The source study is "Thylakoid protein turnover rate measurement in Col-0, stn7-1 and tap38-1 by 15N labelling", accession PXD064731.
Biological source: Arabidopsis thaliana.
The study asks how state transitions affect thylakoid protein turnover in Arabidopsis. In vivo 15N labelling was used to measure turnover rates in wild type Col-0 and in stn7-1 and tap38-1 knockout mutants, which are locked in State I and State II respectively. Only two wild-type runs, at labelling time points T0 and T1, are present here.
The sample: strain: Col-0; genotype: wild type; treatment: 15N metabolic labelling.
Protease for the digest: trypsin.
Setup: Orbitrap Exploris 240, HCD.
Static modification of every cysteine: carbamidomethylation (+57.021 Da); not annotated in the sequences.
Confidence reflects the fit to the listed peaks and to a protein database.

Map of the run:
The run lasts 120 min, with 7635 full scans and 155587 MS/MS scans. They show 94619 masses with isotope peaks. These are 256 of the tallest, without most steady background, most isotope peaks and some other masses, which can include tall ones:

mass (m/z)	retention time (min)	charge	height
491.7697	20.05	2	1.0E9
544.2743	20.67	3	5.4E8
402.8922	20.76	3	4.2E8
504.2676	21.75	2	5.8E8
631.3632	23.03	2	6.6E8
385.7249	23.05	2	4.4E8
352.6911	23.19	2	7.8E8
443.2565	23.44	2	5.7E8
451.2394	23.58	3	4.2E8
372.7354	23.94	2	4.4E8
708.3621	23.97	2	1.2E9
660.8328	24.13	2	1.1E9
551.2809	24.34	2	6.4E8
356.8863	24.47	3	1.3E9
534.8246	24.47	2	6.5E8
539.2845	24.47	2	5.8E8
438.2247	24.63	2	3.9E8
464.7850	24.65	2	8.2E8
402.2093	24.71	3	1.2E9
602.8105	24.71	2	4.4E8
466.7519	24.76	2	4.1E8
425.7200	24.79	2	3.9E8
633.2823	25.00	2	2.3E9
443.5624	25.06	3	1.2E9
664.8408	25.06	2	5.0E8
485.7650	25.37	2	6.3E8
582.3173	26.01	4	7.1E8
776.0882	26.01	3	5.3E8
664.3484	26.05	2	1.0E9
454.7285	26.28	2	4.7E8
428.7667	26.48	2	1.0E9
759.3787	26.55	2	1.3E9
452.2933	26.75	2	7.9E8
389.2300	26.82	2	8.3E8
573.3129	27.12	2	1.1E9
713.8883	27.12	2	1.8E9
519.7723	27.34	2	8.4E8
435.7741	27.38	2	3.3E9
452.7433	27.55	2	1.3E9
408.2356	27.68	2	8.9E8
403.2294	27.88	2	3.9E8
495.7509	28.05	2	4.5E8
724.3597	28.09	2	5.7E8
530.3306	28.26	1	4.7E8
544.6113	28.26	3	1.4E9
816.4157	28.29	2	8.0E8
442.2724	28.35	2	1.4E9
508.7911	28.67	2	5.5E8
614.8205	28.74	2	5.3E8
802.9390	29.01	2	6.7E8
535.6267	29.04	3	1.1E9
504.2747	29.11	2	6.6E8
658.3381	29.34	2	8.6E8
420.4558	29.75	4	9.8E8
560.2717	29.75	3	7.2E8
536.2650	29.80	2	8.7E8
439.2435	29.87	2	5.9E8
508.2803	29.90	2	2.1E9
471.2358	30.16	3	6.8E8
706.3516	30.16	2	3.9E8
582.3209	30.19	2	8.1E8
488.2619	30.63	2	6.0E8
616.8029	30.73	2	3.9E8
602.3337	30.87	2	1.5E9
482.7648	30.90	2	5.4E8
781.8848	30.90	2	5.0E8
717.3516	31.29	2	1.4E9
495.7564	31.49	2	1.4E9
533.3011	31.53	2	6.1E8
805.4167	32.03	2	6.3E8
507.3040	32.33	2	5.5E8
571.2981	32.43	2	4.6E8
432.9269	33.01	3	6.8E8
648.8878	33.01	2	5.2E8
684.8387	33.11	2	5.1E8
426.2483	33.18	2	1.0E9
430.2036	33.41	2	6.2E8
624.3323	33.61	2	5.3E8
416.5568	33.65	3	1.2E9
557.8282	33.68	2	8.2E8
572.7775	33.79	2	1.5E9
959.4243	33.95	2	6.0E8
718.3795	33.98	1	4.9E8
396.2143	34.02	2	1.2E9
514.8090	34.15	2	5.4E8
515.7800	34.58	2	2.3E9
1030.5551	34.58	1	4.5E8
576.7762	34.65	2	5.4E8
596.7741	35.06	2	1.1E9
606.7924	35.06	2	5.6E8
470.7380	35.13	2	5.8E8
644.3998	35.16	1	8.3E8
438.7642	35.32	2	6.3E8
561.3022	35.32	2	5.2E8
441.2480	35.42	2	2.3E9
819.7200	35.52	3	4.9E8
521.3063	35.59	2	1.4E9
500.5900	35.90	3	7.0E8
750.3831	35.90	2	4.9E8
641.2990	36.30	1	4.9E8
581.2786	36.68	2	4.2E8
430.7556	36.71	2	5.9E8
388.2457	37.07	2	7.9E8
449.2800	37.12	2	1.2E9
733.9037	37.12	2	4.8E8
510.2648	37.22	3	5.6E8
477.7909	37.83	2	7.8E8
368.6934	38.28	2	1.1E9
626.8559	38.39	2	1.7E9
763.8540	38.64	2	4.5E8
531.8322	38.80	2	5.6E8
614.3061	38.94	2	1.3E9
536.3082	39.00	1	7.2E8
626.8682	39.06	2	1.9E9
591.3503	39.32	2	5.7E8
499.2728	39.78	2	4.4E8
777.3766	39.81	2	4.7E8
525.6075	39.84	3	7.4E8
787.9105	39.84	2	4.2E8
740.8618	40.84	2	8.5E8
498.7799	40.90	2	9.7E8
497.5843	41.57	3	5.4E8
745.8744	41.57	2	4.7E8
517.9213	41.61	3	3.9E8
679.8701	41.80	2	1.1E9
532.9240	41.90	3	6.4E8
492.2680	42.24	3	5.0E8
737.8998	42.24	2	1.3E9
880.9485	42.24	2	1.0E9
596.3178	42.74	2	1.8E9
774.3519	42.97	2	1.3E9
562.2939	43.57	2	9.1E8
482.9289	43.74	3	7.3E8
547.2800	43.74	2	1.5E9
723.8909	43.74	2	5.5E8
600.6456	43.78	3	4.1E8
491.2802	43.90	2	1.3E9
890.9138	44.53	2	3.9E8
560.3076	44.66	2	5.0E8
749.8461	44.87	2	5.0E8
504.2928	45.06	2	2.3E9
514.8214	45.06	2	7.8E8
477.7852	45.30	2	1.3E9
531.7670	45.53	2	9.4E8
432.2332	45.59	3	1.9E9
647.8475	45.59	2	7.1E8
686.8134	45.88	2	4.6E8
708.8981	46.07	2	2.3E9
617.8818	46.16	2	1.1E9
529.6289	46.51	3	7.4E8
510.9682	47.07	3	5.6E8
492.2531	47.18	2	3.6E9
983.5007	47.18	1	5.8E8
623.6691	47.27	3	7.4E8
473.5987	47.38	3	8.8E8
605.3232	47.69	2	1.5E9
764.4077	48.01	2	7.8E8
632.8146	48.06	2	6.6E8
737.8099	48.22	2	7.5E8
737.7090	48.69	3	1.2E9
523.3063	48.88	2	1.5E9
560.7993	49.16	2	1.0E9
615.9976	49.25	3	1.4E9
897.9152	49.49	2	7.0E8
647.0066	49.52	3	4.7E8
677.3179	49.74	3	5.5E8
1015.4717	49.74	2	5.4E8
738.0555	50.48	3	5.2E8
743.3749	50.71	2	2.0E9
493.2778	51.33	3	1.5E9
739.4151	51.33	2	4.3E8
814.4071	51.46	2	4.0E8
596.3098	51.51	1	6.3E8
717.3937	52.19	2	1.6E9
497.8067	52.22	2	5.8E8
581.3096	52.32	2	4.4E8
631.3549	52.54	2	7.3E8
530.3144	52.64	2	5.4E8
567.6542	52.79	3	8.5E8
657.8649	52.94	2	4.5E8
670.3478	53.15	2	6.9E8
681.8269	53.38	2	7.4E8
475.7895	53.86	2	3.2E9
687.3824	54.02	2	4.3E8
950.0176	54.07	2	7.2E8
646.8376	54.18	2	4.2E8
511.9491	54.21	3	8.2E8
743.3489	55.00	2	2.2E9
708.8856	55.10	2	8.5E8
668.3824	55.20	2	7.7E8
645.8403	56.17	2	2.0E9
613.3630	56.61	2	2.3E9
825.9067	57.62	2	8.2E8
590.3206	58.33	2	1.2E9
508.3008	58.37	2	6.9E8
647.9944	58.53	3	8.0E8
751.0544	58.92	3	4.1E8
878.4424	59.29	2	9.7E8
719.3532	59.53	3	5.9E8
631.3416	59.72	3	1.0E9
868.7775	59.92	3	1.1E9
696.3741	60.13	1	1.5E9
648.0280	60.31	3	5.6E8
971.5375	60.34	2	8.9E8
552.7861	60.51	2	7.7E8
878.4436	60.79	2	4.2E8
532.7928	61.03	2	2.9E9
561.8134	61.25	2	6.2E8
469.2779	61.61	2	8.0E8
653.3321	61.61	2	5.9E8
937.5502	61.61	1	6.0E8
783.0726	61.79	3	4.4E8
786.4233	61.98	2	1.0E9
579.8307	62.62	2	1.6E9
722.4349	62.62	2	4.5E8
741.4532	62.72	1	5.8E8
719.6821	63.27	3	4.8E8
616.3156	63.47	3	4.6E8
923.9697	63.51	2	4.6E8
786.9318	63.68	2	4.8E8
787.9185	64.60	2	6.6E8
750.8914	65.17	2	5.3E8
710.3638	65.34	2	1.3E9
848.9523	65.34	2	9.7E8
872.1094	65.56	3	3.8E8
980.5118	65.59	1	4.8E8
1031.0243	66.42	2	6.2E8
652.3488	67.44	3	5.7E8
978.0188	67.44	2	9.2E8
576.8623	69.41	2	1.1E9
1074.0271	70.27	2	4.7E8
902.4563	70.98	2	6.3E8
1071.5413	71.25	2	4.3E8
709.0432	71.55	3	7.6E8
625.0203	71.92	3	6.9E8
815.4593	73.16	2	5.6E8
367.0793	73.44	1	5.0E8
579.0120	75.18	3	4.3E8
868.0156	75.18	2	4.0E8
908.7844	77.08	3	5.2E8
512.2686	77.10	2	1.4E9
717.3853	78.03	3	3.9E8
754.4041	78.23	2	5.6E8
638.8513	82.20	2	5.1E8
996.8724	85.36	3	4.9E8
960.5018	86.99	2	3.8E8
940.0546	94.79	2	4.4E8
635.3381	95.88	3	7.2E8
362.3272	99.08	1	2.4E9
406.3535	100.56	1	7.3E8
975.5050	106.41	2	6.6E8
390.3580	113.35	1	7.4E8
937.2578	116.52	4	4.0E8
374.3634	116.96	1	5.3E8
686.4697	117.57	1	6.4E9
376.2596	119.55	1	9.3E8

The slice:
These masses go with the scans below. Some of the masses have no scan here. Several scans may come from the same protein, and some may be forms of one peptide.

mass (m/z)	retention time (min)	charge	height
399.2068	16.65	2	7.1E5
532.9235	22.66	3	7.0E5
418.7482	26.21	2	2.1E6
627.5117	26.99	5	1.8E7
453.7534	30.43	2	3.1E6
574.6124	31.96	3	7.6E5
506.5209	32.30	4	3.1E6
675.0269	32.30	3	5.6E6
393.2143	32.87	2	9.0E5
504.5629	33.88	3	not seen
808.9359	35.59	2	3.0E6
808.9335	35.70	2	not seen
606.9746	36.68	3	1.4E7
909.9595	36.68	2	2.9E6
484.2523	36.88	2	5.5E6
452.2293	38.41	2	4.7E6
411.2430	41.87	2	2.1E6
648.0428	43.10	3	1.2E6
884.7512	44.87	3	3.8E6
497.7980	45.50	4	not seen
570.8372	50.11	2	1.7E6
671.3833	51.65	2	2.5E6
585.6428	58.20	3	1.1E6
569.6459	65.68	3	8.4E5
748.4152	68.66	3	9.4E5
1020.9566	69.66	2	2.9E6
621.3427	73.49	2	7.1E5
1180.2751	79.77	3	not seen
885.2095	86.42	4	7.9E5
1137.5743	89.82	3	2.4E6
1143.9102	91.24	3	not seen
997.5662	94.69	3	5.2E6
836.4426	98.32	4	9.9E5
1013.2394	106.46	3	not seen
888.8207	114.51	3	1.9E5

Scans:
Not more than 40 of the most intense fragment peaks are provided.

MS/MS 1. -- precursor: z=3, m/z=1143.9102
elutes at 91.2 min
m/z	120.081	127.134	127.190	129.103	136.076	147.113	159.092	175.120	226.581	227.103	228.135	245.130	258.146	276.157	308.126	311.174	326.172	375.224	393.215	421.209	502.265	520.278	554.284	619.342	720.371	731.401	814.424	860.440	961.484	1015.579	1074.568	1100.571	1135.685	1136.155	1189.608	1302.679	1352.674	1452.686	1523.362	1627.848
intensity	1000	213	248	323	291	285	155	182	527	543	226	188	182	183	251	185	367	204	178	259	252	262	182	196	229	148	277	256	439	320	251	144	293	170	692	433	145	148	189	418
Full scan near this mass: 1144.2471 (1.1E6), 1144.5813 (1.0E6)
Peaks accounted for: 120.08 -> immonium F, 129.10 -> y(1)-H2O+, 136.08 -> immonium Y, 147.11 -> y(1)+, 227.10 -> internal-PE, 228.14 -> internal-VQ, 258.15 -> y(2)-H2O+, 276.16 -> y(2)+, 308.13 -> b(3)+, 326.17 -> internal-PEV, 375.22 -> y(3)+, 393.22 -> a(4)+, 421.21 -> b(4)+, 502.27 -> b(5)-H2O+, 520.28 -> b(5)+, 554.28 -> internal-PEVLD, 619.34 -> b(6)+, 731.40 -> y(6)+, 814.42 -> y(14)++, 860.44 -> y(7)+, 961.48 -> y(8)+, 1074.57 -> y(9)+, 1189.61 -> y(10)+, 1302.68 -> y(11)+, 1452.69 -> b(14)-NH3+, 1627.85 -> y(14)+
Peptide matches:
#1 SYGLVVQSVYDNGSVFSPEVLDLTEDQLVEK (90%)
Protein: Large ribosomal subunit protein uL10y (RPP0B, Q42112) (or a close relative)

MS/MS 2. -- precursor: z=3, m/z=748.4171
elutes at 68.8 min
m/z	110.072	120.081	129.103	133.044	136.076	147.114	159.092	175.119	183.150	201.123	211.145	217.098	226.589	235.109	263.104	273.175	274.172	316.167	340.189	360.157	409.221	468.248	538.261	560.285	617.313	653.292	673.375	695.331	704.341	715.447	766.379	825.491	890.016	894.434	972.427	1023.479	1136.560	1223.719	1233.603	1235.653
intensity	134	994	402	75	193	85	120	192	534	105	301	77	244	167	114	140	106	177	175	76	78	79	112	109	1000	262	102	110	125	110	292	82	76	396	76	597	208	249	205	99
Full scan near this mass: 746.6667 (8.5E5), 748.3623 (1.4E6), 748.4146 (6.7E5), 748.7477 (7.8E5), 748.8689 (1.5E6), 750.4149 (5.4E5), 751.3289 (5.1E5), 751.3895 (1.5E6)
Peaks accounted for: 120.08 -> immonium F, 129.10 -> y(1)-H2O+, 147.11 -> y(1)+, 316.17 -> b(3)-H2O+, 560.29 -> y(5)+, 673.38 -> y(6)+, 825.49 -> y(16)++, 890.02 -> y(17)++, 1223.72 -> y(11)+
Peptide matches:
#1 VSFMEAGAVKPLVQLLANNNK (90%)
Protein: phosphoglucomutase (alpha-D-glucose-1,6-bisphosphate-dependent) (AT9943_LOCUS2029, A0A7G2DSK9)

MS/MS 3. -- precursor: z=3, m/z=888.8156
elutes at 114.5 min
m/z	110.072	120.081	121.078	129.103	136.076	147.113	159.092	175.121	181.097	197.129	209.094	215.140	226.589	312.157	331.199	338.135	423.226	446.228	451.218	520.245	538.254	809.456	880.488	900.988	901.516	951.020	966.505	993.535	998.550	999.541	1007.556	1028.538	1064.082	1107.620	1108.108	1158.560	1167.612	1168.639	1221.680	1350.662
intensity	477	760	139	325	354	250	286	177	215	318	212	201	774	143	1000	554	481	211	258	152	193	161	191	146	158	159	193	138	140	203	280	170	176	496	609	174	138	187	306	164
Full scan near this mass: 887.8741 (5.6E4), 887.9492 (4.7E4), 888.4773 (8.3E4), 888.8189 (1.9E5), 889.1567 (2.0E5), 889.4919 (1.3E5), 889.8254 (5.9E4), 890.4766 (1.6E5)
Peaks accounted for: 110.07 -> immonium H, 129.10 -> y(1)-H2O+, 147.11 -> y(1)+, 181.10 -> a(2)+, 209.09 -> b(2)+, 331.20 -> y(3)+, 338.14 -> b(3)+, 423.23 -> a(4)+, 446.23 -> y(4)+, 451.22 -> b(4)+, 520.25 -> b(5)-H2O+, 538.25 -> b(5)+, 809.46 -> y(7)+, 880.49 -> y(8)+, 900.99 -> y(16)++, 998.55 -> y(18)-H2O++, 1007.56 -> y(18)++, 1064.08 -> y(19)++, 1107.62 -> y(20)++, 1167.61 -> b(21)++, 1221.68 -> y(11)+
Peptide matches:
#1 (-17.03)-QPEISLNVTEHVLDIIAHILDPSK (99%)
Protein: phosphoglucomutase (alpha-D-glucose-1,6-bisphosphate-dependent) (AT9943_LOCUS2029, A0A7G2DSK9)

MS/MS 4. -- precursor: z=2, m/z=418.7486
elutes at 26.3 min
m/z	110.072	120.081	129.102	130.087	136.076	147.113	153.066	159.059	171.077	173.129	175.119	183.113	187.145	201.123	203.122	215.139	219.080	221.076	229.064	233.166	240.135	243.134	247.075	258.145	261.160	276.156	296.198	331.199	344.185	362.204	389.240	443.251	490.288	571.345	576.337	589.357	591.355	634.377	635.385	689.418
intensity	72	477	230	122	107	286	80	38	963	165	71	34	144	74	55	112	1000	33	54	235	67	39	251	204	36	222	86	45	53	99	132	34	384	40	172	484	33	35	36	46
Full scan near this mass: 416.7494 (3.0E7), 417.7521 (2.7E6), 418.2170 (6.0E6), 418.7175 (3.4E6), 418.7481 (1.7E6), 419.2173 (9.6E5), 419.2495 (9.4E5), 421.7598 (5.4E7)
Peaks accounted for: 120.08 -> immonium F, 129.10 -> y(1)-H2O+, 130.09 -> y(1)-NH3+, 147.11 -> y(1)+, 233.17 -> a(2)+, 258.15 -> y(2)-NH3+, 261.16 -> b(2)+, 362.20 -> b(3)+, 576.34 -> y(5)+, 689.42 -> y(6)+
Peptide matches:
#1 FLTISQK (95%)
Protein: hypothetical protein (At2g42975, A0A178VND4)

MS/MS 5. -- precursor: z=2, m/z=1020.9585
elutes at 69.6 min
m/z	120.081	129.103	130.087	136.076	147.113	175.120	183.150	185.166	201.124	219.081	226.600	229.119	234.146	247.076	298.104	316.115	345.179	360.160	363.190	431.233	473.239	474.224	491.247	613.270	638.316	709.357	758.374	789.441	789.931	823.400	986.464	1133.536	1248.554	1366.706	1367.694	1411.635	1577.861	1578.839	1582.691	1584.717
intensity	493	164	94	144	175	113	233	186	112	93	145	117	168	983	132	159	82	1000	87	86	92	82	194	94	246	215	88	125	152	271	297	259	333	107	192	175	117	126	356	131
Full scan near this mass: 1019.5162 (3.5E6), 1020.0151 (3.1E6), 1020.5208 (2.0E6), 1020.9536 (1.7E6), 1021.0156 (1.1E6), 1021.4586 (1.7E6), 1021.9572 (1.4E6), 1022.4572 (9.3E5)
Peaks accounted for: 120.08 -> immonium F, 129.10 -> y(1)-H2O+, 130.09 -> y(1)-NH3+, 136.08 -> immonium Y, 147.11 -> y(1)+, 201.12 -> internal-DL-CO, 219.08 -> a(2)+, 229.12 -> internal-DL, 234.15 -> y(2)+, 247.08 -> b(2)+, 345.18 -> y(3)-H2O+, 360.16 -> b(3)+, 363.19 -> y(3)+, 473.24 -> y(4)-H2O+, 474.22 -> y(4)-NH3+, 491.25 -> y(4)+, 613.27 -> b(6)-NH3+, 638.32 -> y(5)+, 709.36 -> y(6)+, 823.40 -> y(7)+, 986.46 -> y(8)+, 1133.54 -> y(9)+, 1248.55 -> y(10)+, 1411.64 -> y(11)+, 1582.69 -> y(13)+
Peptide matches:
#1 MDLVGNYDFYNAFQESK (99%)
Protein: hypothetical protein (AT9943_LOCUS3214, A0A7G2E0W2)

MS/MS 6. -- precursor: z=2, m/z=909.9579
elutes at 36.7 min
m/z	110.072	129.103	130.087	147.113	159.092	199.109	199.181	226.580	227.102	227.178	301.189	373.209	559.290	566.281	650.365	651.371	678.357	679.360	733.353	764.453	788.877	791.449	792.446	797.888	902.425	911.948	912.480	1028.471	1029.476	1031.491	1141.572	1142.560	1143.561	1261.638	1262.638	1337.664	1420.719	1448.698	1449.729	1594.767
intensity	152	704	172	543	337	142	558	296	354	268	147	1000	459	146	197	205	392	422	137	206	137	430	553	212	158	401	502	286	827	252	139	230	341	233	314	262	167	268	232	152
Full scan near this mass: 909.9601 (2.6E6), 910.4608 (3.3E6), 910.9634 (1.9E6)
Peaks accounted for: 110.07 -> immonium H, 129.10 -> y(1)-H2O+, 130.09 -> y(1)-NH3+, 147.11 -> y(1)+, 159.09 -> immonium W, 199.18 -> a(2)+, 227.18 -> b(2)+, 373.21 -> y(3)+, 559.29 -> y(4)+, 650.37 -> a(7)+, 678.36 -> b(7)+, 791.45 -> b(8)+, 1028.47 -> y(8)+, 1141.57 -> y(9)+
Peptide matches:
#1 LIEGAGHLPQEDWPEK (90%)
Protein: hypothetical protein (At1g52510, A0A178W824)

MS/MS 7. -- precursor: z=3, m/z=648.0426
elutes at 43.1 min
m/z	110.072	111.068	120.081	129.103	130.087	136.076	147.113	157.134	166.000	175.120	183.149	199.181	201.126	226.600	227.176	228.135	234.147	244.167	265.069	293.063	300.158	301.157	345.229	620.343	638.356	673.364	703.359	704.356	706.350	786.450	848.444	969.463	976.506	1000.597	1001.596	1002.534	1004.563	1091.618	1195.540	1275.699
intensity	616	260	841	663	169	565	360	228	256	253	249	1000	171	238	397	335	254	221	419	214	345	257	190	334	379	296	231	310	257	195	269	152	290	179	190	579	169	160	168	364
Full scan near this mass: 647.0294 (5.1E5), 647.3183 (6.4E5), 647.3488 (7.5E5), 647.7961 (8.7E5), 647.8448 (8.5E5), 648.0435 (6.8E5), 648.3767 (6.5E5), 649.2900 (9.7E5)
Peaks accounted for: 120.08 -> immonium F, 129.10 -> y(1)-H2O+, 130.09 -> y(1)-NH3+, 147.11 -> y(1)+, 199.18 -> a(2)+, 227.18 -> b(2)+, 228.14 -> internal-AGV, 244.17 -> y(2)+, 638.36 -> y(12)++, 1091.62 -> y(10)+, 1275.70 -> y(12)+
Peptide matches:
#1 ILAGVVNPSSGTVFVEKPK (90%)
Protein: ABC transporter I family member 10 (ABCI10, Q8H1R4)

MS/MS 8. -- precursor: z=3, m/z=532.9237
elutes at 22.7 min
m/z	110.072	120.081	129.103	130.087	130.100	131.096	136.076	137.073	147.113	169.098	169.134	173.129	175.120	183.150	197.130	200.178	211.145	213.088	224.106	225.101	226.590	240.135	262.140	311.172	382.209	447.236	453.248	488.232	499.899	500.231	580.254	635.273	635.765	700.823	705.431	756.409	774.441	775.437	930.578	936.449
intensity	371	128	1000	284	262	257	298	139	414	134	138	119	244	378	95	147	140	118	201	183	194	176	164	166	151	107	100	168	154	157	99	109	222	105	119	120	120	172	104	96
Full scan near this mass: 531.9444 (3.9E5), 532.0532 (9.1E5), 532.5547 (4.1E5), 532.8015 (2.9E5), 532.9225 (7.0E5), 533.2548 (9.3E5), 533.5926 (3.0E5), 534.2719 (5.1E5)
Peaks accounted for: 110.07 -> immonium H, 129.10 -> y(1)-H2O+, 130.09 -> y(1)-NH3+, 147.11 -> y(1)+, 169.13 -> a(2)+, 197.13 -> b(2)+, 262.14 -> y(2)+, 488.23 -> y(4)+, 499.90 -> y(13)+++, 500.23 -> y(13)+++ 13C, 580.25 -> y(10)++, 635.27 -> y(11)-H2O++, 635.77 -> y(11)-NH3++, 700.82 -> y(12)++
Peptide matches:
#1 VPLQACMHTAPEDK (90%)
Protein: Probable methyltransferase PMT26 (At5g64030, Q8L7V3)

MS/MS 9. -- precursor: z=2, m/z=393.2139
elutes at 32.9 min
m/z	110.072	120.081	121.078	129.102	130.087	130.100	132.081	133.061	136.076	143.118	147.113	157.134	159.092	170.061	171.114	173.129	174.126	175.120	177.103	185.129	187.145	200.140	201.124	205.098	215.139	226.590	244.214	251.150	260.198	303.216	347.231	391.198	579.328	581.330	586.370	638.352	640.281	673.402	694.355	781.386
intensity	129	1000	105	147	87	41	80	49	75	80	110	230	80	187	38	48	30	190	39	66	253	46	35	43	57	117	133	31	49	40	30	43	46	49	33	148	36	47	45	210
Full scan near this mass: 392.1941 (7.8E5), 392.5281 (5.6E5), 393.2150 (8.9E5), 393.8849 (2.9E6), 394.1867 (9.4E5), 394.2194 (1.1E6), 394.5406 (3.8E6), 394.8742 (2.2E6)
Peaks accounted for: 120.08 -> immonium F, 129.10 -> y(1)-H2O+, 130.09 -> y(1)-NH3+, 136.08 -> immonium Y, 147.11 -> y(1)+, 177.10 -> a(2)+, 201.12 -> y(4)-NH3++, 205.10 -> b(2)+, 260.20 -> y(2)+, 581.33 -> y(5)+, 638.35 -> y(6)+
Peptide matches:
#1 FGYGTLK (55%)
#2 FGSFSLK (10%)
Different peptides fit this precursor.

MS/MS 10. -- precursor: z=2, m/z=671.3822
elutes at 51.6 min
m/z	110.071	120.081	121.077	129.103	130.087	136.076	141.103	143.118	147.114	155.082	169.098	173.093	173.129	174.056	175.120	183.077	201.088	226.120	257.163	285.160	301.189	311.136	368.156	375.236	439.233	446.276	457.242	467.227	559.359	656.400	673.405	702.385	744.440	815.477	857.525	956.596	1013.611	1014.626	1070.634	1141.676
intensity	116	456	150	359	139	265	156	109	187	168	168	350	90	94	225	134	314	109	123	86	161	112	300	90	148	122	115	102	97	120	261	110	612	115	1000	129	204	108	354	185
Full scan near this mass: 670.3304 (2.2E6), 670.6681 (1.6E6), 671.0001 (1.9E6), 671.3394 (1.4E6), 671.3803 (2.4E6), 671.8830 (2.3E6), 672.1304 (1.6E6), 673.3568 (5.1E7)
Peaks accounted for: 173.09 -> a(2)+, 175.12 -> y(1)+, 183.08 -> b(2)-H2O+, 201.09 -> b(2)+, 285.16 -> internal-AGGV, 311.14 -> b(4)-H2O+, 368.16 -> b(5)-H2O+, 375.24 -> y(3)+, 446.28 -> y(4)+, 467.23 -> b(6)-H2O+, 559.36 -> y(5)+, 673.41 -> y(6)+, 744.44 -> y(7)+, 857.53 -> y(8)+, 956.60 -> y(9)+, 1013.61 -> y(10)+, 1070.63 -> y(11)+, 1141.68 -> y(12)+
Peptide matches:
#1 EAAGGVLANLALSR (99%)
Protein: phosphoglucomutase (alpha-D-glucose-1,6-bisphosphate-dependent) (AT9943_LOCUS2029, A0A7G2DSK9)

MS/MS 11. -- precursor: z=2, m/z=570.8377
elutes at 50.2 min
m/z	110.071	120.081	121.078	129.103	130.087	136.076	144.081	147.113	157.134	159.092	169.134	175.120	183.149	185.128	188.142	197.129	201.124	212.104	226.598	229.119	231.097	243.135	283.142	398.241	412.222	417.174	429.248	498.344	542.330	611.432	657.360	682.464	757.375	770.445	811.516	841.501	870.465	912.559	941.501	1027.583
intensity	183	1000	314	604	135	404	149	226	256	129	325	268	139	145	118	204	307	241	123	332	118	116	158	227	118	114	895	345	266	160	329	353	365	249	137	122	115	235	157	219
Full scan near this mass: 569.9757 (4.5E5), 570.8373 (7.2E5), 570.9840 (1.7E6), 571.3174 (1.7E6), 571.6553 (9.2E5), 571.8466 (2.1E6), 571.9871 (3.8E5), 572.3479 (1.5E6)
Peaks accounted for: 175.12 -> y(1)+, 201.12 -> a(2)+, 229.12 -> b(2)+, 498.34 -> y(4)+, 611.43 -> y(5)+, 682.46 -> y(6)+, 811.52 -> y(7)+, 912.56 -> y(8)+, 1027.58 -> y(9)+
Peptide matches:
#1 IDTEALPLIR (99%)
Protein: Nuclear pore complex protein NUP96 (NUP96, Q8LLD0)
Looks chimeric with: VKDGLEDLALDIPNAK, 3+, precursor 570.98. Ions: 147.11 -> y(1)+, 429.25 -> y(4)+, 542.33 -> y(5)+, 657.36 -> y(6)+, 757.38 -> b(7)+, 770.45 -> y(7)+, 870.47 -> b(8)+, 941.50 -> b(9)+

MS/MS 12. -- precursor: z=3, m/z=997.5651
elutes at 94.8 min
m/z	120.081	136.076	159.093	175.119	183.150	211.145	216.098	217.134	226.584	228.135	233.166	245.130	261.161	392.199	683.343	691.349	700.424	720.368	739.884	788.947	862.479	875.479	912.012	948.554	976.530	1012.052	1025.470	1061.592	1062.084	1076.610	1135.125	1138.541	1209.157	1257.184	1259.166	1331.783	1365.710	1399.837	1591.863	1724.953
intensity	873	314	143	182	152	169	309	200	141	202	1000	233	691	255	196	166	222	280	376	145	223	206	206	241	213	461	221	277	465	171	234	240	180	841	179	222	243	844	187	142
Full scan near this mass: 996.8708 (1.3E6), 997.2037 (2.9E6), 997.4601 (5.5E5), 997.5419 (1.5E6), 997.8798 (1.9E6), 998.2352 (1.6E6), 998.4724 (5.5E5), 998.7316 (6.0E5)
Peaks accounted for: 120.08 -> immonium F, 683.34 -> b(13)++, 700.42 -> y(13)++, 739.88 -> b(14)++, 948.55 -> y(9)+, 1025.47 -> b(10)+, 1076.61 -> y(10)+, 1138.54 -> b(11)+, 1399.84 -> y(13)+, 1591.86 -> b(15)+
Peptide matches:
#1 IHSENTGNTAILNLLPLLQGNVGLIFTK (90%)
Protein: Large ribosomal subunit protein uL10y (RPP0B, Q42112)

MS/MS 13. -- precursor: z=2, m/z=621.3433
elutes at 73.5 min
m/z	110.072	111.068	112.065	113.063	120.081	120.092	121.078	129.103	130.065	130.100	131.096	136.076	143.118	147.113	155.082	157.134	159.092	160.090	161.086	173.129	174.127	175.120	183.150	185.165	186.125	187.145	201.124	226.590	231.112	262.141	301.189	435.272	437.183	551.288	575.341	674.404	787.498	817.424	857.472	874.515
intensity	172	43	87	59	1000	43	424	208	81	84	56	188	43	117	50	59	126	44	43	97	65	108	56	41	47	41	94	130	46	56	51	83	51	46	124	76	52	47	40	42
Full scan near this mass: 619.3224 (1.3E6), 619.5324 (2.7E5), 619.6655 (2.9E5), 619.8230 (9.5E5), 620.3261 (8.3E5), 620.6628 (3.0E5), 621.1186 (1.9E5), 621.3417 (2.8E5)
Peaks accounted for: 129.10 -> y(1)-H2O+, 147.11 -> y(1)+, 155.08 -> a(2)+, 262.14 -> y(2)+, 437.18 -> b(5)-H2O+, 575.34 -> y(5)+, 674.40 -> y(6)+, 787.50 -> y(7)+, 874.52 -> y(8)+
Peptide matches:
#1 (-17.03)-QAANSLVSLLDK (90%)
Protein: Apyrase 2 (APY2, Q9SPM5)

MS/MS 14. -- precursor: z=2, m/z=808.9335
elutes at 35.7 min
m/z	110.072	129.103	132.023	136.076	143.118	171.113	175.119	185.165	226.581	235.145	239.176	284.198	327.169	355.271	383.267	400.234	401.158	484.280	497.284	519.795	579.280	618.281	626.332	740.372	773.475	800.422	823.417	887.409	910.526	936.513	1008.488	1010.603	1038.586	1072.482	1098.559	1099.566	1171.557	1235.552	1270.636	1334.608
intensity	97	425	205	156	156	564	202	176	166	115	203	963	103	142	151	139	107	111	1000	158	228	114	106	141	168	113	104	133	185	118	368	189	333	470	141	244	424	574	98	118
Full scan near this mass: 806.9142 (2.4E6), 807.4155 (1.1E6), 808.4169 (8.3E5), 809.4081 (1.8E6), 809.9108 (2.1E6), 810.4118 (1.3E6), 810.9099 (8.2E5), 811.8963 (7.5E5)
Peaks accounted for: 110.07 -> immonium H, 484.28 -> b(9)++, 519.80 -> b(10)++, 579.28 -> y(5)+, 773.48 -> b(7)+, 800.42 -> precursor-NH3++, 910.53 -> b(8)+, 1038.59 -> b(10)+
Peptide matches:
#1 RGTIVFVHGAPTQSF (65%)
Protein: hypothetical protein (At1g52510, A0A178W824), if the peptide is right

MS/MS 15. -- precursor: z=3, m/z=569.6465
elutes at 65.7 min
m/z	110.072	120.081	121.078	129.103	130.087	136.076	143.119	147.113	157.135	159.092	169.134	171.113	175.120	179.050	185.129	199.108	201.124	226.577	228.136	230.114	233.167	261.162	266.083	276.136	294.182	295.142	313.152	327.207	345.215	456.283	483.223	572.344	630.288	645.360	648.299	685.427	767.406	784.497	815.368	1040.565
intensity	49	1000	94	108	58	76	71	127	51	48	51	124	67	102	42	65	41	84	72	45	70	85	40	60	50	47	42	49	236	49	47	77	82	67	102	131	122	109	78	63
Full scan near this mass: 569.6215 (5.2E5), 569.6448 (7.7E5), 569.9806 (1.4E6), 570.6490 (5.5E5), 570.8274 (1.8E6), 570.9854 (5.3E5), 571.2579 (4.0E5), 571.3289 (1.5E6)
Peaks accounted for: 120.08 -> immonium F, 129.10 -> y(1)-H2O+, 130.09 -> y(1)-NH3+, 147.11 -> y(1)+, 171.11 -> internal-PT-CO, 199.11 -> internal-PT, 228.14 -> internal-QV, 230.11 -> internal-QT, 276.14 -> internal-FQ, 295.14 -> b(3)-H2O+, 313.15 -> b(3)+, 327.21 -> y(3)-H2O+, 345.22 -> y(3)+, 483.22 -> b(5)-H2O+, 572.34 -> y(5)+, 630.29 -> b(6)-H2O+, 648.30 -> b(6)+, 685.43 -> y(6)+, 784.50 -> y(7)+
Peptide matches:
#1 PSQTSFFQVLNIPTK (99%)
Protein: Large ribosomal subunit protein uL10y (RPP0B, Q42112) (or a close relative)

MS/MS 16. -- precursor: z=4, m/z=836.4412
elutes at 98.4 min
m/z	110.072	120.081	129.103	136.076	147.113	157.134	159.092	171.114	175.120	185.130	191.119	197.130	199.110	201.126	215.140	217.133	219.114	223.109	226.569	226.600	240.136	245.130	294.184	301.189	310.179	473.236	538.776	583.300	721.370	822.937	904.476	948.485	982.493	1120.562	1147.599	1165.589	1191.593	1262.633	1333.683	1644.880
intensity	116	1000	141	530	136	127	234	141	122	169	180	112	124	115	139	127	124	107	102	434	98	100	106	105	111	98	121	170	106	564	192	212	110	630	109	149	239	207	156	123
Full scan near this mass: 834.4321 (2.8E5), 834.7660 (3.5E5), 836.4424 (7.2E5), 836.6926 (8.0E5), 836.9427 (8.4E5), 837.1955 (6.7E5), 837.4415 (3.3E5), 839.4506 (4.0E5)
Peaks accounted for: 110.07 -> immonium H, 120.08 -> immonium F, 129.10 -> y(1)-H2O+, 136.08 -> immonium Y, 147.11 -> y(1)+, 157.13 -> internal-LA-CO, 171.11 -> internal-GI, 185.13 -> internal-LA, 191.12 -> a(2)+, 197.13 -> internal-TL-H2O, 199.11 -> internal-PT, 201.13 -> internal-IS, 215.14 -> internal-TL, 219.11 -> b(2)+, 240.14 -> internal-AAP, 310.18 -> y(2)+, 822.94 -> y(15)++, 904.48 -> y(16)++, 1120.56 -> y(9)+, 1147.60 -> b(12)-H2O+, 1165.59 -> b(12)+, 1191.59 -> y(10)+, 1262.63 -> y(11)+, 1333.68 -> y(12)+, 1644.88 -> y(15)+
Peptide matches:
#1 FASGISMVTSLALAVSYPTLAAAPHMFINAYK (90%)
Protein: Large ribosomal subunit protein uL10y (RPP0B, Q42112) (or a close relative)

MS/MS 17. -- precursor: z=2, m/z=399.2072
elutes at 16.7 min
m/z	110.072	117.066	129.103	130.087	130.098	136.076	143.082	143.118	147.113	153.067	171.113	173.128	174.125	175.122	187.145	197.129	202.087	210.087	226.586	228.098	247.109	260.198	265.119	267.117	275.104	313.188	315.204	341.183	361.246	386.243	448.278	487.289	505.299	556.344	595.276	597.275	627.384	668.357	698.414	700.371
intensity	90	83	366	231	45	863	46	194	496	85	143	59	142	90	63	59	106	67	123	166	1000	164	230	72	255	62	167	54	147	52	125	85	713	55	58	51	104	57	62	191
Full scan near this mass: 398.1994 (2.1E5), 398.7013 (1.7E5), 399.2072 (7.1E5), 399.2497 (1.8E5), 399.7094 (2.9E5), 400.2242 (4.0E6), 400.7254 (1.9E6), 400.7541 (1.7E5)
Peaks accounted for: 129.10 -> y(1)-H2O+, 130.09 -> y(1)-NH3+, 136.08 -> immonium Y, 147.11 -> y(1)+, 260.20 -> y(2)+, 265.12 -> a(2)+, 275.10 -> b(2)-H2O+, 361.25 -> y(3)+, 448.28 -> y(4)+, 487.29 -> y(5)-H2O+, 505.30 -> y(5)+, 668.36 -> y(6)+
Peptide matches:
#1 EYGSTIK (99%)
Protein: hypothetical protein (At1g52510, A0A178W824)

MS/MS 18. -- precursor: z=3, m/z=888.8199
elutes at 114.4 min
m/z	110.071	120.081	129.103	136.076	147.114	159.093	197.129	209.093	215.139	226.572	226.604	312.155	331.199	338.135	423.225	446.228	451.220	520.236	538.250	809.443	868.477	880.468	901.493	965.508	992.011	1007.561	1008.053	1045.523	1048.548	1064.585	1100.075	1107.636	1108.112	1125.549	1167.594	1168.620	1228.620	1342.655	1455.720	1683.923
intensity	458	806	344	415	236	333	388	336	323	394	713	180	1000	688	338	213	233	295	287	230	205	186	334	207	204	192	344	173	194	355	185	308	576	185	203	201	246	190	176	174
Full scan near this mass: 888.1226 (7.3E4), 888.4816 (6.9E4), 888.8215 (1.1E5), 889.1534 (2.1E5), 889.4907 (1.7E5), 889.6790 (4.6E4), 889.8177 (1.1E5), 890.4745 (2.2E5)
Same precursor as scan 3 and at about the same time. Shared peaks include scan 3's b(3)+, b(4)+, b(5)+, y(1)+, y(3)+, y(4)+, y(7)+ and y(18)++.
Peaks accounted for: 110.07 -> immonium H, 129.10 -> y(1)-H2O+, 147.11 -> y(1)+, 209.09 -> b(2)+, 331.20 -> y(3)+, 338.14 -> b(3)+, 423.23 -> a(4)+, 446.23 -> y(4)+, 451.22 -> b(4)+, 520.24 -> b(5)-H2O+, 538.25 -> b(5)+, 809.44 -> y(7)+, 965.51 -> b(9)+, 1007.56 -> y(18)++
Peptide matches:
#1 (-17.03)-QPEISLNVTEHVLDIIAHILDPSK (90%)
Protein: phosphoglucomutase (alpha-D-glucose-1,6-bisphosphate-dependent) (AT9943_LOCUS2029, A0A7G2DSK9)

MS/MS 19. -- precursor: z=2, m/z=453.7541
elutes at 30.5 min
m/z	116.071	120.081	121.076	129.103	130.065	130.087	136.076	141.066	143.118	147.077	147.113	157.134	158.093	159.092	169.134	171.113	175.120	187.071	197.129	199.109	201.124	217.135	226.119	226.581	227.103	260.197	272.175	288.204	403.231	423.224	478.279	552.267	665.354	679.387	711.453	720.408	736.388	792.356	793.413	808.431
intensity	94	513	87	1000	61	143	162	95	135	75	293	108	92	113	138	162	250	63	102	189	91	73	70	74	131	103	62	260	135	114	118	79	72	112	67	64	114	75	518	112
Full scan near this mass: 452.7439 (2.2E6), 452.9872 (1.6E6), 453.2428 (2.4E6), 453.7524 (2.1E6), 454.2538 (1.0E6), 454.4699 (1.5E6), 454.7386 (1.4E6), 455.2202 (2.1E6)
Peaks accounted for: 120.08 -> immonium F, 129.10 -> y(1)-H2O+, 130.09 -> y(1)-NH3+, 143.12 -> a(2)+, 147.11 -> y(1)+, 171.11 -> b(2)+, 423.22 -> y(3)+, 552.27 -> y(4)+, 665.35 -> y(5)+, 736.39 -> y(6)+, 793.41 -> y(7)+
Peptide matches:
#1 IGAIEFEK (99%)
Protein: phosphoglucomutase (alpha-D-glucose-1,6-bisphosphate-dependent) (AT9943_LOCUS2029, A0A7G2DSK9)

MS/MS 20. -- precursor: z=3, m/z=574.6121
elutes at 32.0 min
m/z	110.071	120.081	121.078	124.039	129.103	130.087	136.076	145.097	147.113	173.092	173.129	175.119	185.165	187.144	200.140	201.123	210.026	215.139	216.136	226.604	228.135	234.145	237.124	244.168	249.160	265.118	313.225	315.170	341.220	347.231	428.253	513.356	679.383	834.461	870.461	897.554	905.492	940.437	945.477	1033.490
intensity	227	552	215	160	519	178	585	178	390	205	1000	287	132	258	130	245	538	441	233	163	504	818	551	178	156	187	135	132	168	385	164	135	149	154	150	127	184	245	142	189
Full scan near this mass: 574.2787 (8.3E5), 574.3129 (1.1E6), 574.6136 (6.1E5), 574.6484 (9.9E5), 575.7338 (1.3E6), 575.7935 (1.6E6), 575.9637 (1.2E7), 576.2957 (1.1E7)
Peaks accounted for: nothing assigned
Peptide matches: no confident match

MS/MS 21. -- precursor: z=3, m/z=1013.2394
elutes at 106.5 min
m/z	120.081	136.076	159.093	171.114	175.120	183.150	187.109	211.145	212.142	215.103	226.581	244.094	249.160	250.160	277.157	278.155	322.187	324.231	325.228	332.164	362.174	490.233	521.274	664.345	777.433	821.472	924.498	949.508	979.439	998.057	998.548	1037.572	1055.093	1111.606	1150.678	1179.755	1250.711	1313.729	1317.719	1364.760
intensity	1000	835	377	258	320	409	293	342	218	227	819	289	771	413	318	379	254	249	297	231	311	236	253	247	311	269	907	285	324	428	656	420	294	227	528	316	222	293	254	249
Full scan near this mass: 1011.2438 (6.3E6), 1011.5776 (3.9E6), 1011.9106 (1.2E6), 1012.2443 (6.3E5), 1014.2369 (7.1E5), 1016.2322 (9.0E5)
Peaks accounted for: nothing assigned
Peptide matches: unidentified

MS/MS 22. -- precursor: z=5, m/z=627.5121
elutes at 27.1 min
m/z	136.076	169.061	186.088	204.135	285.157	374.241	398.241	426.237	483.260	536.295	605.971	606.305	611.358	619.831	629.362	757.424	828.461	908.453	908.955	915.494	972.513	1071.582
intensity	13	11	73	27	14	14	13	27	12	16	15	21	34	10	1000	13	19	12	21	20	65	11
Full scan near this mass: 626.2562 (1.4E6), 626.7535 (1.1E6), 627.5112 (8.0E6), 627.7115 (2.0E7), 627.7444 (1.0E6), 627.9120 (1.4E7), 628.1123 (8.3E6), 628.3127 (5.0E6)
Peaks accounted for: nothing assigned
Peptide matches: no confident match

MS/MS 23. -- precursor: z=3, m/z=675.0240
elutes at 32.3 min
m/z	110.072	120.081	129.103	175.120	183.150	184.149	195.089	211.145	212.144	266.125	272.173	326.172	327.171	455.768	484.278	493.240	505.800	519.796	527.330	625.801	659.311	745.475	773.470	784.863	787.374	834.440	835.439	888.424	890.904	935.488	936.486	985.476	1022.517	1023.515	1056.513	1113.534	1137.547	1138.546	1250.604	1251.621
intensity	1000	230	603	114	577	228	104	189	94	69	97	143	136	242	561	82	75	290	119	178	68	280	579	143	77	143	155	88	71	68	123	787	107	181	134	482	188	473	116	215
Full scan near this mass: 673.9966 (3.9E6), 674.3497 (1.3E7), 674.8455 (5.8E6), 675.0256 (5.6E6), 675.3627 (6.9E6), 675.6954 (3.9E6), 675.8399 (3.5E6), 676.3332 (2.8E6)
Peaks accounted for: 110.07 -> immonium H, 120.08 -> immonium F, 175.12 -> y(1)+, 195.09 -> internal-HG, 266.13 -> internal-HGA, 455.77 -> b(8)++, 484.28 -> b(9)++, 493.24 -> y(8)++, 519.80 -> b(10)++, 527.33 -> b(5)+, 625.80 -> y(11)++, 659.31 -> y(5)+, 745.48 -> a(7)+, 773.47 -> b(7)+, 787.37 -> y(6)+, 834.44 -> b(16)-H2O++, 888.42 -> y(7)+, 985.48 -> y(8)+, 1056.51 -> y(9)+, 1113.53 -> y(10)+, 1250.60 -> y(11)+
Peptide matches:
#1 RGTIVFVHGAPTQSFSYR (99%)
Protein: hypothetical protein (At1g52510, A0A178W824)

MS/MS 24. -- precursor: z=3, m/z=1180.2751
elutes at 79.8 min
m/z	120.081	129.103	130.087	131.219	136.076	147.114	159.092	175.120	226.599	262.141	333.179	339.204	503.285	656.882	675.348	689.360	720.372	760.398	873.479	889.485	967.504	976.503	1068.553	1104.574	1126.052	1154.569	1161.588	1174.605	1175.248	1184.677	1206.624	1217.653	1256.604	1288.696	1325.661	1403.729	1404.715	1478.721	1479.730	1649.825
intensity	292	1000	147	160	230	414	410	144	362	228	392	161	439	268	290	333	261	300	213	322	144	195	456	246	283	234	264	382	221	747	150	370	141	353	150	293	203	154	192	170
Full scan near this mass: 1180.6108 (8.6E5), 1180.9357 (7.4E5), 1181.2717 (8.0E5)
Peaks accounted for: 120.08 -> immonium F, 129.10 -> y(1)-H2O+, 130.09 -> y(1)-NH3+, 147.11 -> y(1)+, 159.09 -> immonium W, 262.14 -> y(2)+, 333.18 -> y(3)+, 339.20 -> b(3)-NH3+, 503.29 -> y(5)+, 656.88 -> y(12)++, 675.35 -> b(6)+, 689.36 -> y(6)+, 760.40 -> y(7)+, 873.48 -> y(8)+, 889.49 -> b(8)+, 976.50 -> b(9)+, 1068.55 -> y(20)++, 1104.57 -> b(10)+, 1126.05 -> y(21)++, 1161.59 -> y(22)++, 1174.61 -> precursor-NH3+++, 1184.68 -> y(11)+, 1217.65 -> b(11)+, 1288.70 -> b(12)+, 1325.66 -> y(25)++, 1403.73 -> b(13)+
Peptide matches:
#1 KINFGDTLSQIAN(+0.98)GFSSGSWDKPTLLAWGIADK (98%)
Protein: hypothetical protein (At1g52510, A0A178W824)

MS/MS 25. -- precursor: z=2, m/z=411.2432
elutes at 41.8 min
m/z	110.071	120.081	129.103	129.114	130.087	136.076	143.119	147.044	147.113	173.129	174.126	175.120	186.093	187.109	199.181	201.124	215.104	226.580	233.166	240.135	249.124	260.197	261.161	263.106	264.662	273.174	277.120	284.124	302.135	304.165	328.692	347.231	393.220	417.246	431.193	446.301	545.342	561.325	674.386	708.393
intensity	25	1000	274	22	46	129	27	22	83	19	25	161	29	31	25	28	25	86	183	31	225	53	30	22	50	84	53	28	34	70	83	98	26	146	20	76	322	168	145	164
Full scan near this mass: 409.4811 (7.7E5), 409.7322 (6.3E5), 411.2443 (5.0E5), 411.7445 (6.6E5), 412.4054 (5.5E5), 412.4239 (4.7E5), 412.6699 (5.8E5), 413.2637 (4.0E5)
Peaks accounted for: 120.08 -> immonium F, 129.10 -> y(1)-H2O+, 130.09 -> y(1)-NH3+, 147.11 -> y(1)+, 173.13 -> internal-SL-CO, 187.11 -> internal-VS, 201.12 -> internal-SL, 215.10 -> internal-DV, 233.17 -> a(2)+, 260.20 -> y(2)+, 261.16 -> b(2)+, 284.12 -> internal-DVS-H2O, 302.14 -> internal-DVS, 347.23 -> y(3)+, 446.30 -> y(4)+, 561.33 -> y(5)+, 708.39 -> y(6)+
Peptide matches:
#1 LFDVSLK (99%)
Protein: Arginine--tRNA ligase, cytoplasmic (At1g66530, Q9C713) (or a close relative)

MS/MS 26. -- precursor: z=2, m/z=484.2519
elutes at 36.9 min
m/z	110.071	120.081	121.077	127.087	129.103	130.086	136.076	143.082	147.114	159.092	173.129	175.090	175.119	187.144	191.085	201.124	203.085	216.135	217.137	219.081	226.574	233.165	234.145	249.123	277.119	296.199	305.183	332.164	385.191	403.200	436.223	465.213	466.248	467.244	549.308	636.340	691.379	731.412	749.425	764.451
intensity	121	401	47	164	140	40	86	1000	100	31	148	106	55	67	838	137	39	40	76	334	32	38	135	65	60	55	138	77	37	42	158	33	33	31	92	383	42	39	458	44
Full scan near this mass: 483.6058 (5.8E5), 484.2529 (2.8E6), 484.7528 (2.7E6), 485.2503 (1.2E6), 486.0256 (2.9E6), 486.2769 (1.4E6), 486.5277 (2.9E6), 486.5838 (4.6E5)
Peaks accounted for: 129.10 -> y(1)-H2O+, 130.09 -> y(1)-NH3+, 147.11 -> y(1)+, 173.13 -> internal-LS-CO, 175.09 -> internal-MA-CO, 191.09 -> a(2)+, 201.12 -> internal-LS, 203.09 -> internal-MA, 216.14 -> y(2)-H2O+, 219.08 -> b(2)+, 234.15 -> y(2)+, 305.18 -> y(3)+, 332.16 -> b(3)+, 403.20 -> internal-SIMA, 436.22 -> y(4)+, 549.31 -> y(5)+, 636.34 -> y(6)+, 731.41 -> y(7)-H2O+, 749.43 -> y(7)+
Peptide matches:
#1 AM(+15.99)LSIMASK (75%)
#2 SMLSIMASK (15%)
Different peptides fit this precursor.

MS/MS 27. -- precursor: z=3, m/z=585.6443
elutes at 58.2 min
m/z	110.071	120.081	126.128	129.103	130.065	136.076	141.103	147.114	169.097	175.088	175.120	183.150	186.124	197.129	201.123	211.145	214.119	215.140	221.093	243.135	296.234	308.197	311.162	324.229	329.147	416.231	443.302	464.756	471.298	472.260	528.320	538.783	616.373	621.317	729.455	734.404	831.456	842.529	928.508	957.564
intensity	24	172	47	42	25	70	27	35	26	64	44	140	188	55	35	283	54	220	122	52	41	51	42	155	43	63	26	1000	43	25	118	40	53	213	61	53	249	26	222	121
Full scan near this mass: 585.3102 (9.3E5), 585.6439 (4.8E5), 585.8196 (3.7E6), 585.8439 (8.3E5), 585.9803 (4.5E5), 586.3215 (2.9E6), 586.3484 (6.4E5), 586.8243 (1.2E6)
Peaks accounted for: nothing assigned
Peptide matches: unidentified

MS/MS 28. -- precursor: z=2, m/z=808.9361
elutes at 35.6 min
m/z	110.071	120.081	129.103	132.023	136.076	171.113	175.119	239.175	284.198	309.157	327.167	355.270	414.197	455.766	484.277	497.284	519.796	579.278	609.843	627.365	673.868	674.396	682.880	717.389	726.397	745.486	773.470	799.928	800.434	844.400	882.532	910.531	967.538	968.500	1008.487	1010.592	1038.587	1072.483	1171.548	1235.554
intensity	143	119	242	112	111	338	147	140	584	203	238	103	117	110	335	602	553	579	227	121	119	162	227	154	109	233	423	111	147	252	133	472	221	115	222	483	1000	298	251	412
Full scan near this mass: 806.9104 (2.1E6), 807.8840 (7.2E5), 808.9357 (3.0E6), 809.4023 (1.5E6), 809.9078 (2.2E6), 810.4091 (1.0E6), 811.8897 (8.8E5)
Relative to scan 23, the neutral mass is about 406.19 Da lighter. Shared peaks include scan 23's b(7)+, b(8)++, b(9)++ and b(10)++. Shifted by that mass: scan 23's y(8)+ to 579.28 (y(5)+ here), y(11)+ to 844.40 (y(8)+ here).
Peaks accounted for: 110.07 -> immonium H, 120.08 -> immonium F, 309.16 -> internal-PTQ-H2O, 327.17 -> internal-PTQ, 414.20 -> internal-PTQS, 455.77 -> b(8)++, 484.28 -> b(9)++, 519.80 -> b(10)++, 579.28 -> y(5)+, 609.84 -> b(12)-H2O++, 673.87 -> b(13)-H2O++, 674.40 -> b(6)+, 682.88 -> b(13)++, 717.39 -> b(14)-H2O++, 726.40 -> b(14)++, 773.47 -> b(7)+, 799.93 -> precursor-H2O++, 800.43 -> precursor-H2O++ 13C, 844.40 -> y(8)+, 882.53 -> a(8)+, 910.53 -> b(8)+, 967.54 -> b(9)+, 1010.59 -> a(10)+, 1038.59 -> b(10)+
Peptide matches:
#1 RGTIVFVHGAPTQSF (99%)
Protein: hypothetical protein (At1g52510, A0A178W824)

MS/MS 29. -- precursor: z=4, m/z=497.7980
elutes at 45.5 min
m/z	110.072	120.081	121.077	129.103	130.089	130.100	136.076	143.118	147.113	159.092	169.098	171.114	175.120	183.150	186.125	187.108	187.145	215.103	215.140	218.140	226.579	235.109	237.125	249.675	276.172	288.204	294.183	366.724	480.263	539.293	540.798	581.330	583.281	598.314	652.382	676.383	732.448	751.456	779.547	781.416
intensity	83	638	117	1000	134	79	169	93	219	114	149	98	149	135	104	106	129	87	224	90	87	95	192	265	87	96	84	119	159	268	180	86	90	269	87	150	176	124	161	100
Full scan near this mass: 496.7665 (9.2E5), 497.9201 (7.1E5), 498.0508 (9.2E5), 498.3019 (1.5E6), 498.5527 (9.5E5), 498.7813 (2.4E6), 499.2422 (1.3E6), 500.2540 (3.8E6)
Peaks accounted for: 120.08 -> immonium F, 169.10 -> b(2)-NH3+, 175.12 -> y(1)+, 186.13 -> b(2)+, 249.68 -> y(4)++, 288.20 -> y(2)+
Peptide matches:
#1 GKPPTPFEQVKPALPILR (60%)
Protein: Importin subunit alpha-4 (IMPA4, O80480), if the peptide is right

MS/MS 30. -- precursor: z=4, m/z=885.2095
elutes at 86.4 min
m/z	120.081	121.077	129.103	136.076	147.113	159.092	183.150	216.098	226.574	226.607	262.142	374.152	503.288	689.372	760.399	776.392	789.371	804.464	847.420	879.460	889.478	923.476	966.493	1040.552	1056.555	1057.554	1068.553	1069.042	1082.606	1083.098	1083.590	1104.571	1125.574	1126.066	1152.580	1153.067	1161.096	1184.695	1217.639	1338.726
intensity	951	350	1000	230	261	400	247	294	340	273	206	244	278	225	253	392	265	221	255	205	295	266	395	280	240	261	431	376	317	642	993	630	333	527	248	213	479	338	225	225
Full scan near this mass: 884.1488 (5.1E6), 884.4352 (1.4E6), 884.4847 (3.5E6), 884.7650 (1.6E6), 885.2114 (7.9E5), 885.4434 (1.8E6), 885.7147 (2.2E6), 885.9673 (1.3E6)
Against scan 24, this peptide measures about 0.99 Da lighter. Recurring here: scan 24's b(8)+, b(10)+, b(11)+, y(1)+, y(2)+, y(6)+, y(7)+ and y(20)++. Moved by the same mass, divided by the ion's charge: scan 24's y(21)++ to 1125.57, y(22)++ to 1161.10.
Peaks accounted for: 120.08 -> immonium F, 129.10 -> y(1)-H2O+, 147.11 -> y(1)+, 159.09 -> immonium W, 216.10 -> internal-SQ, 262.14 -> y(2)+, 503.29 -> b(4)+, 689.37 -> y(6)+, 760.40 -> y(7)+, 776.39 -> b(7)+, 847.42 -> b(16)++, 879.46 -> y(16)++, 889.48 -> b(8)+, 966.49 -> y(18)++, 1068.55 -> y(20)++, 1104.57 -> b(10)+, 1125.57 -> y(21)++, 1126.07 -> y(21)++ 13C, 1152.58 -> y(22)-NH3++, 1161.10 -> y(22)++, 1217.64 -> b(11)+
Peptide matches:
#1 KINFGDTLSQIANGFSSGSWDKPTLLAWGIADK (90%)
Protein: hypothetical protein (At1g52510, A0A178W824)

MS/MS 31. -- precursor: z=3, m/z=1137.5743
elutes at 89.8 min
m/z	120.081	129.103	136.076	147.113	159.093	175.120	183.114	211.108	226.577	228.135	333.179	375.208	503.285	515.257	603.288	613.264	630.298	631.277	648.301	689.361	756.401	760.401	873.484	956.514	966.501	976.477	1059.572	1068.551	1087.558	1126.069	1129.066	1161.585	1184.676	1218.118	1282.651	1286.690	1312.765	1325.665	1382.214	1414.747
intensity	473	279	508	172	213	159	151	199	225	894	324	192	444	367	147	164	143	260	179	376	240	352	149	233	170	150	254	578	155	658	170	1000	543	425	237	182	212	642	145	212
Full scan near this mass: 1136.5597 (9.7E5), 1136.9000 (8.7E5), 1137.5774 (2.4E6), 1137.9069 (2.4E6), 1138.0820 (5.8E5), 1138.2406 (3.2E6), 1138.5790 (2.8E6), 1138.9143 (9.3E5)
Relative to scan 24, the neutral mass is about 128.10 Da lighter. Recurring here: scan 24's y(6)+, y(7)+, y(8)+, y(11)+, y(20)++, y(21)++, y(22)++ and y(25)++. Shifted by that mass: that scan's b(10)+ to 976.48 (b(9)+ here).
Peaks accounted for: 120.08 -> immonium F, 129.10 -> y(1)-H2O+, 147.11 -> y(1)+, 159.09 -> immonium W, 211.11 -> b(2)-NH3+, 228.14 -> b(2)+, 333.18 -> y(3)+, 375.21 -> b(3)+, 503.29 -> y(5)+, 630.30 -> b(6)-H2O+, 631.28 -> b(6)-NH3+, 648.30 -> b(6)+, 689.36 -> y(6)+, 760.40 -> y(7)+, 873.48 -> y(8)+, 966.50 -> y(18)++, 976.48 -> b(9)+, 1068.55 -> y(20)++, 1126.07 -> y(21)++, 1161.59 -> y(22)++, 1184.68 -> y(11)+, 1218.12 -> y(23)++, 1312.77 -> y(12)+, 1325.67 -> y(25)++, 1382.21 -> y(26)++
Peptide matches:
#1 INFGDTLSQIAN(+0.98)GFSSGSWDKPTLLAWGIADK (98%)
Protein: hypothetical protein (At1g52510, A0A178W824)

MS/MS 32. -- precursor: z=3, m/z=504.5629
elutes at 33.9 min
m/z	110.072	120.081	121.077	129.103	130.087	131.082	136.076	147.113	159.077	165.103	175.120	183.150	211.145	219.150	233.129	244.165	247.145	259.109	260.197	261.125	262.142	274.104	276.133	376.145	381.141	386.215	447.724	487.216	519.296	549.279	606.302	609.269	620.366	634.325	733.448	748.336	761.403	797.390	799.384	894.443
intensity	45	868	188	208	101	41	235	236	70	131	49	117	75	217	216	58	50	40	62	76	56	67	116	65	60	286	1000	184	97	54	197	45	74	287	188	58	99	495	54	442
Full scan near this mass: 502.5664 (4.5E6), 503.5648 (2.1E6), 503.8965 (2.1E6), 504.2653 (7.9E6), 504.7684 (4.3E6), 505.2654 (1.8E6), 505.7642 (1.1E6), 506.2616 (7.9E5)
Peaks accounted for: nothing assigned
Peptide matches: not identified
Part of the spectrum fits: IPYDMQLK, 2+, precursor 504.27. Ions: 147.11 -> y(1)+, 211.15 -> b(2)+, 260.20 -> y(2)+, 519.30 -> y(4)+, 634.33 -> y(5)+, 748.34 -> b(6)+, 797.39 -> y(6)+, 894.44 -> y(7)+

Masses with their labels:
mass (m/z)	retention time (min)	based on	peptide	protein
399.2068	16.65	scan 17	EYGSTIK	hypothetical protein (A0A178W824)
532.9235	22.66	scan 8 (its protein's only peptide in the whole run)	VPLQACMHTAPEDK	At5g64030 (rests on one peptide)
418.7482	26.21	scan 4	FLTISQK	hypothetical protein (A0A178VND4)
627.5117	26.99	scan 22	unlabelled	-
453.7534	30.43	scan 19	IGAIEFEK	phosphoglucomutase (alpha-D-glucose-1,6-bisphosphate-dependent) (A0A7G2DSK9)
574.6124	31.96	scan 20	unlabelled	-
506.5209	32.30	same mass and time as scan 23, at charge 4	RGTIVFVHGAPTQSFSYR	hypothetical protein (A0A178W824)
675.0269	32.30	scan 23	RGTIVFVHGAPTQSFSYR	hypothetical protein (A0A178W824)
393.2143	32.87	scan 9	FGYGTLK (uncertain)	-
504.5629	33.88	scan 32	unlabelled	-
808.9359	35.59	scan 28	RGTIVFVHGAPTQSF	hypothetical protein (A0A178W824)
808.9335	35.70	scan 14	RGTIVFVHGAPTQSF (uncertain)	hypothetical protein (A0A178W824), if the peptide is right
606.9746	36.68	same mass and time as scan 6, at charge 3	LIEGAGHLPQEDWPEK	hypothetical protein (A0A178W824)
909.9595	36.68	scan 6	LIEGAGHLPQEDWPEK	hypothetical protein (A0A178W824)
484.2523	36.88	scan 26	AM(+15.99)LSIMASK (uncertain)	-
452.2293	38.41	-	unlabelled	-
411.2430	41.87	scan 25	LFDVSLK	At1g66530 (or a close relative)
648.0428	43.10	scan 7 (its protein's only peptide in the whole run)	ILAGVVNPSSGTVFVEKPK	ABCI10 (rests on one peptide)
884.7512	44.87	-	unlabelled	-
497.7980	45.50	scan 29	GKPPTPFEQVKPALPILR (uncertain)	IMPA4, if the peptide is right
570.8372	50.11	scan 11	IDTEALPLIR	NUP96
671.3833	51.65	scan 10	EAAGGVLANLALSR	phosphoglucomutase (alpha-D-glucose-1,6-bisphosphate-dependent) (A0A7G2DSK9)
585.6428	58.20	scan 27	unlabelled	-
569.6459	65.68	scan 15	PSQTSFFQVLNIPTK	RPP0B (or a close relative)
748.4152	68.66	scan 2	VSFMEAGAVKPLVQLLANNNK	phosphoglucomutase (alpha-D-glucose-1,6-bisphosphate-dependent) (A0A7G2DSK9)
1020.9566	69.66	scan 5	MDLVGNYDFYNAFQESK	hypothetical protein (A0A7G2E0W2)
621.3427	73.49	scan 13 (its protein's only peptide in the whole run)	(-17.03)-QAANSLVSLLDK	APY2 (rests on one peptide)
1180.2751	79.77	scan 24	KINFGDTLSQIAN(+0.98)GFSSGSWDKPTLLAWGIADK	hypothetical protein (A0A178W824)
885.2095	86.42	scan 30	KINFGDTLSQIANGFSSGSWDKPTLLAWGIADK	hypothetical protein (A0A178W824)
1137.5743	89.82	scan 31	INFGDTLSQIAN(+0.98)GFSSGSWDKPTLLAWGIADK	hypothetical protein (A0A178W824)
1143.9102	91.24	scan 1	SYGLVVQSVYDNGSVFSPEVLDLTEDQLVEK	RPP0B (or a close relative)
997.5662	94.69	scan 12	IHSENTGNTAILNLLPLLQGNVGLIFTK	RPP0B
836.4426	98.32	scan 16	FASGISMVTSLALAVSYPTLAAAPHMFINAYK	RPP0B (or a close relative)
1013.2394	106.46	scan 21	unlabelled	-
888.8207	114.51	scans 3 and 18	(-17.03)-QPEISLNVTEHVLDIIAHILDPSK	phosphoglucomutase (alpha-D-glucose-1,6-bisphosphate-dependent) (A0A7G2DSK9)

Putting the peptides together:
- Scans 1, 12, 15 and 16: 4 peptides of Large ribosomal subunit protein uL10y (RPP0B, Q42112). These scans cover residues 67-94, 134-148 and 186-248 of its 320 residues. 3 of the peptides could also come from a close relative.
- Scans 2, 3, 10, 18 and 19: 4 peptides of phosphoglucomutase (alpha-D-glucose-1,6-bisphosphate-dependent) (AT9943_LOCUS2029, A0A7G2DSK9). These scans cover residues 249-262, 398-405, 460-480 and 519-542 of its 1433 residues.
- Scans 6, 17, 23, 24, 28, 30 and 31: 6 peptides of hypothetical protein (At1g52510, A0A178W824). These scans cover residues 101-107, 125-142, 302-334 and 356-371 of its 380 residues. Scan 14 may belong here too.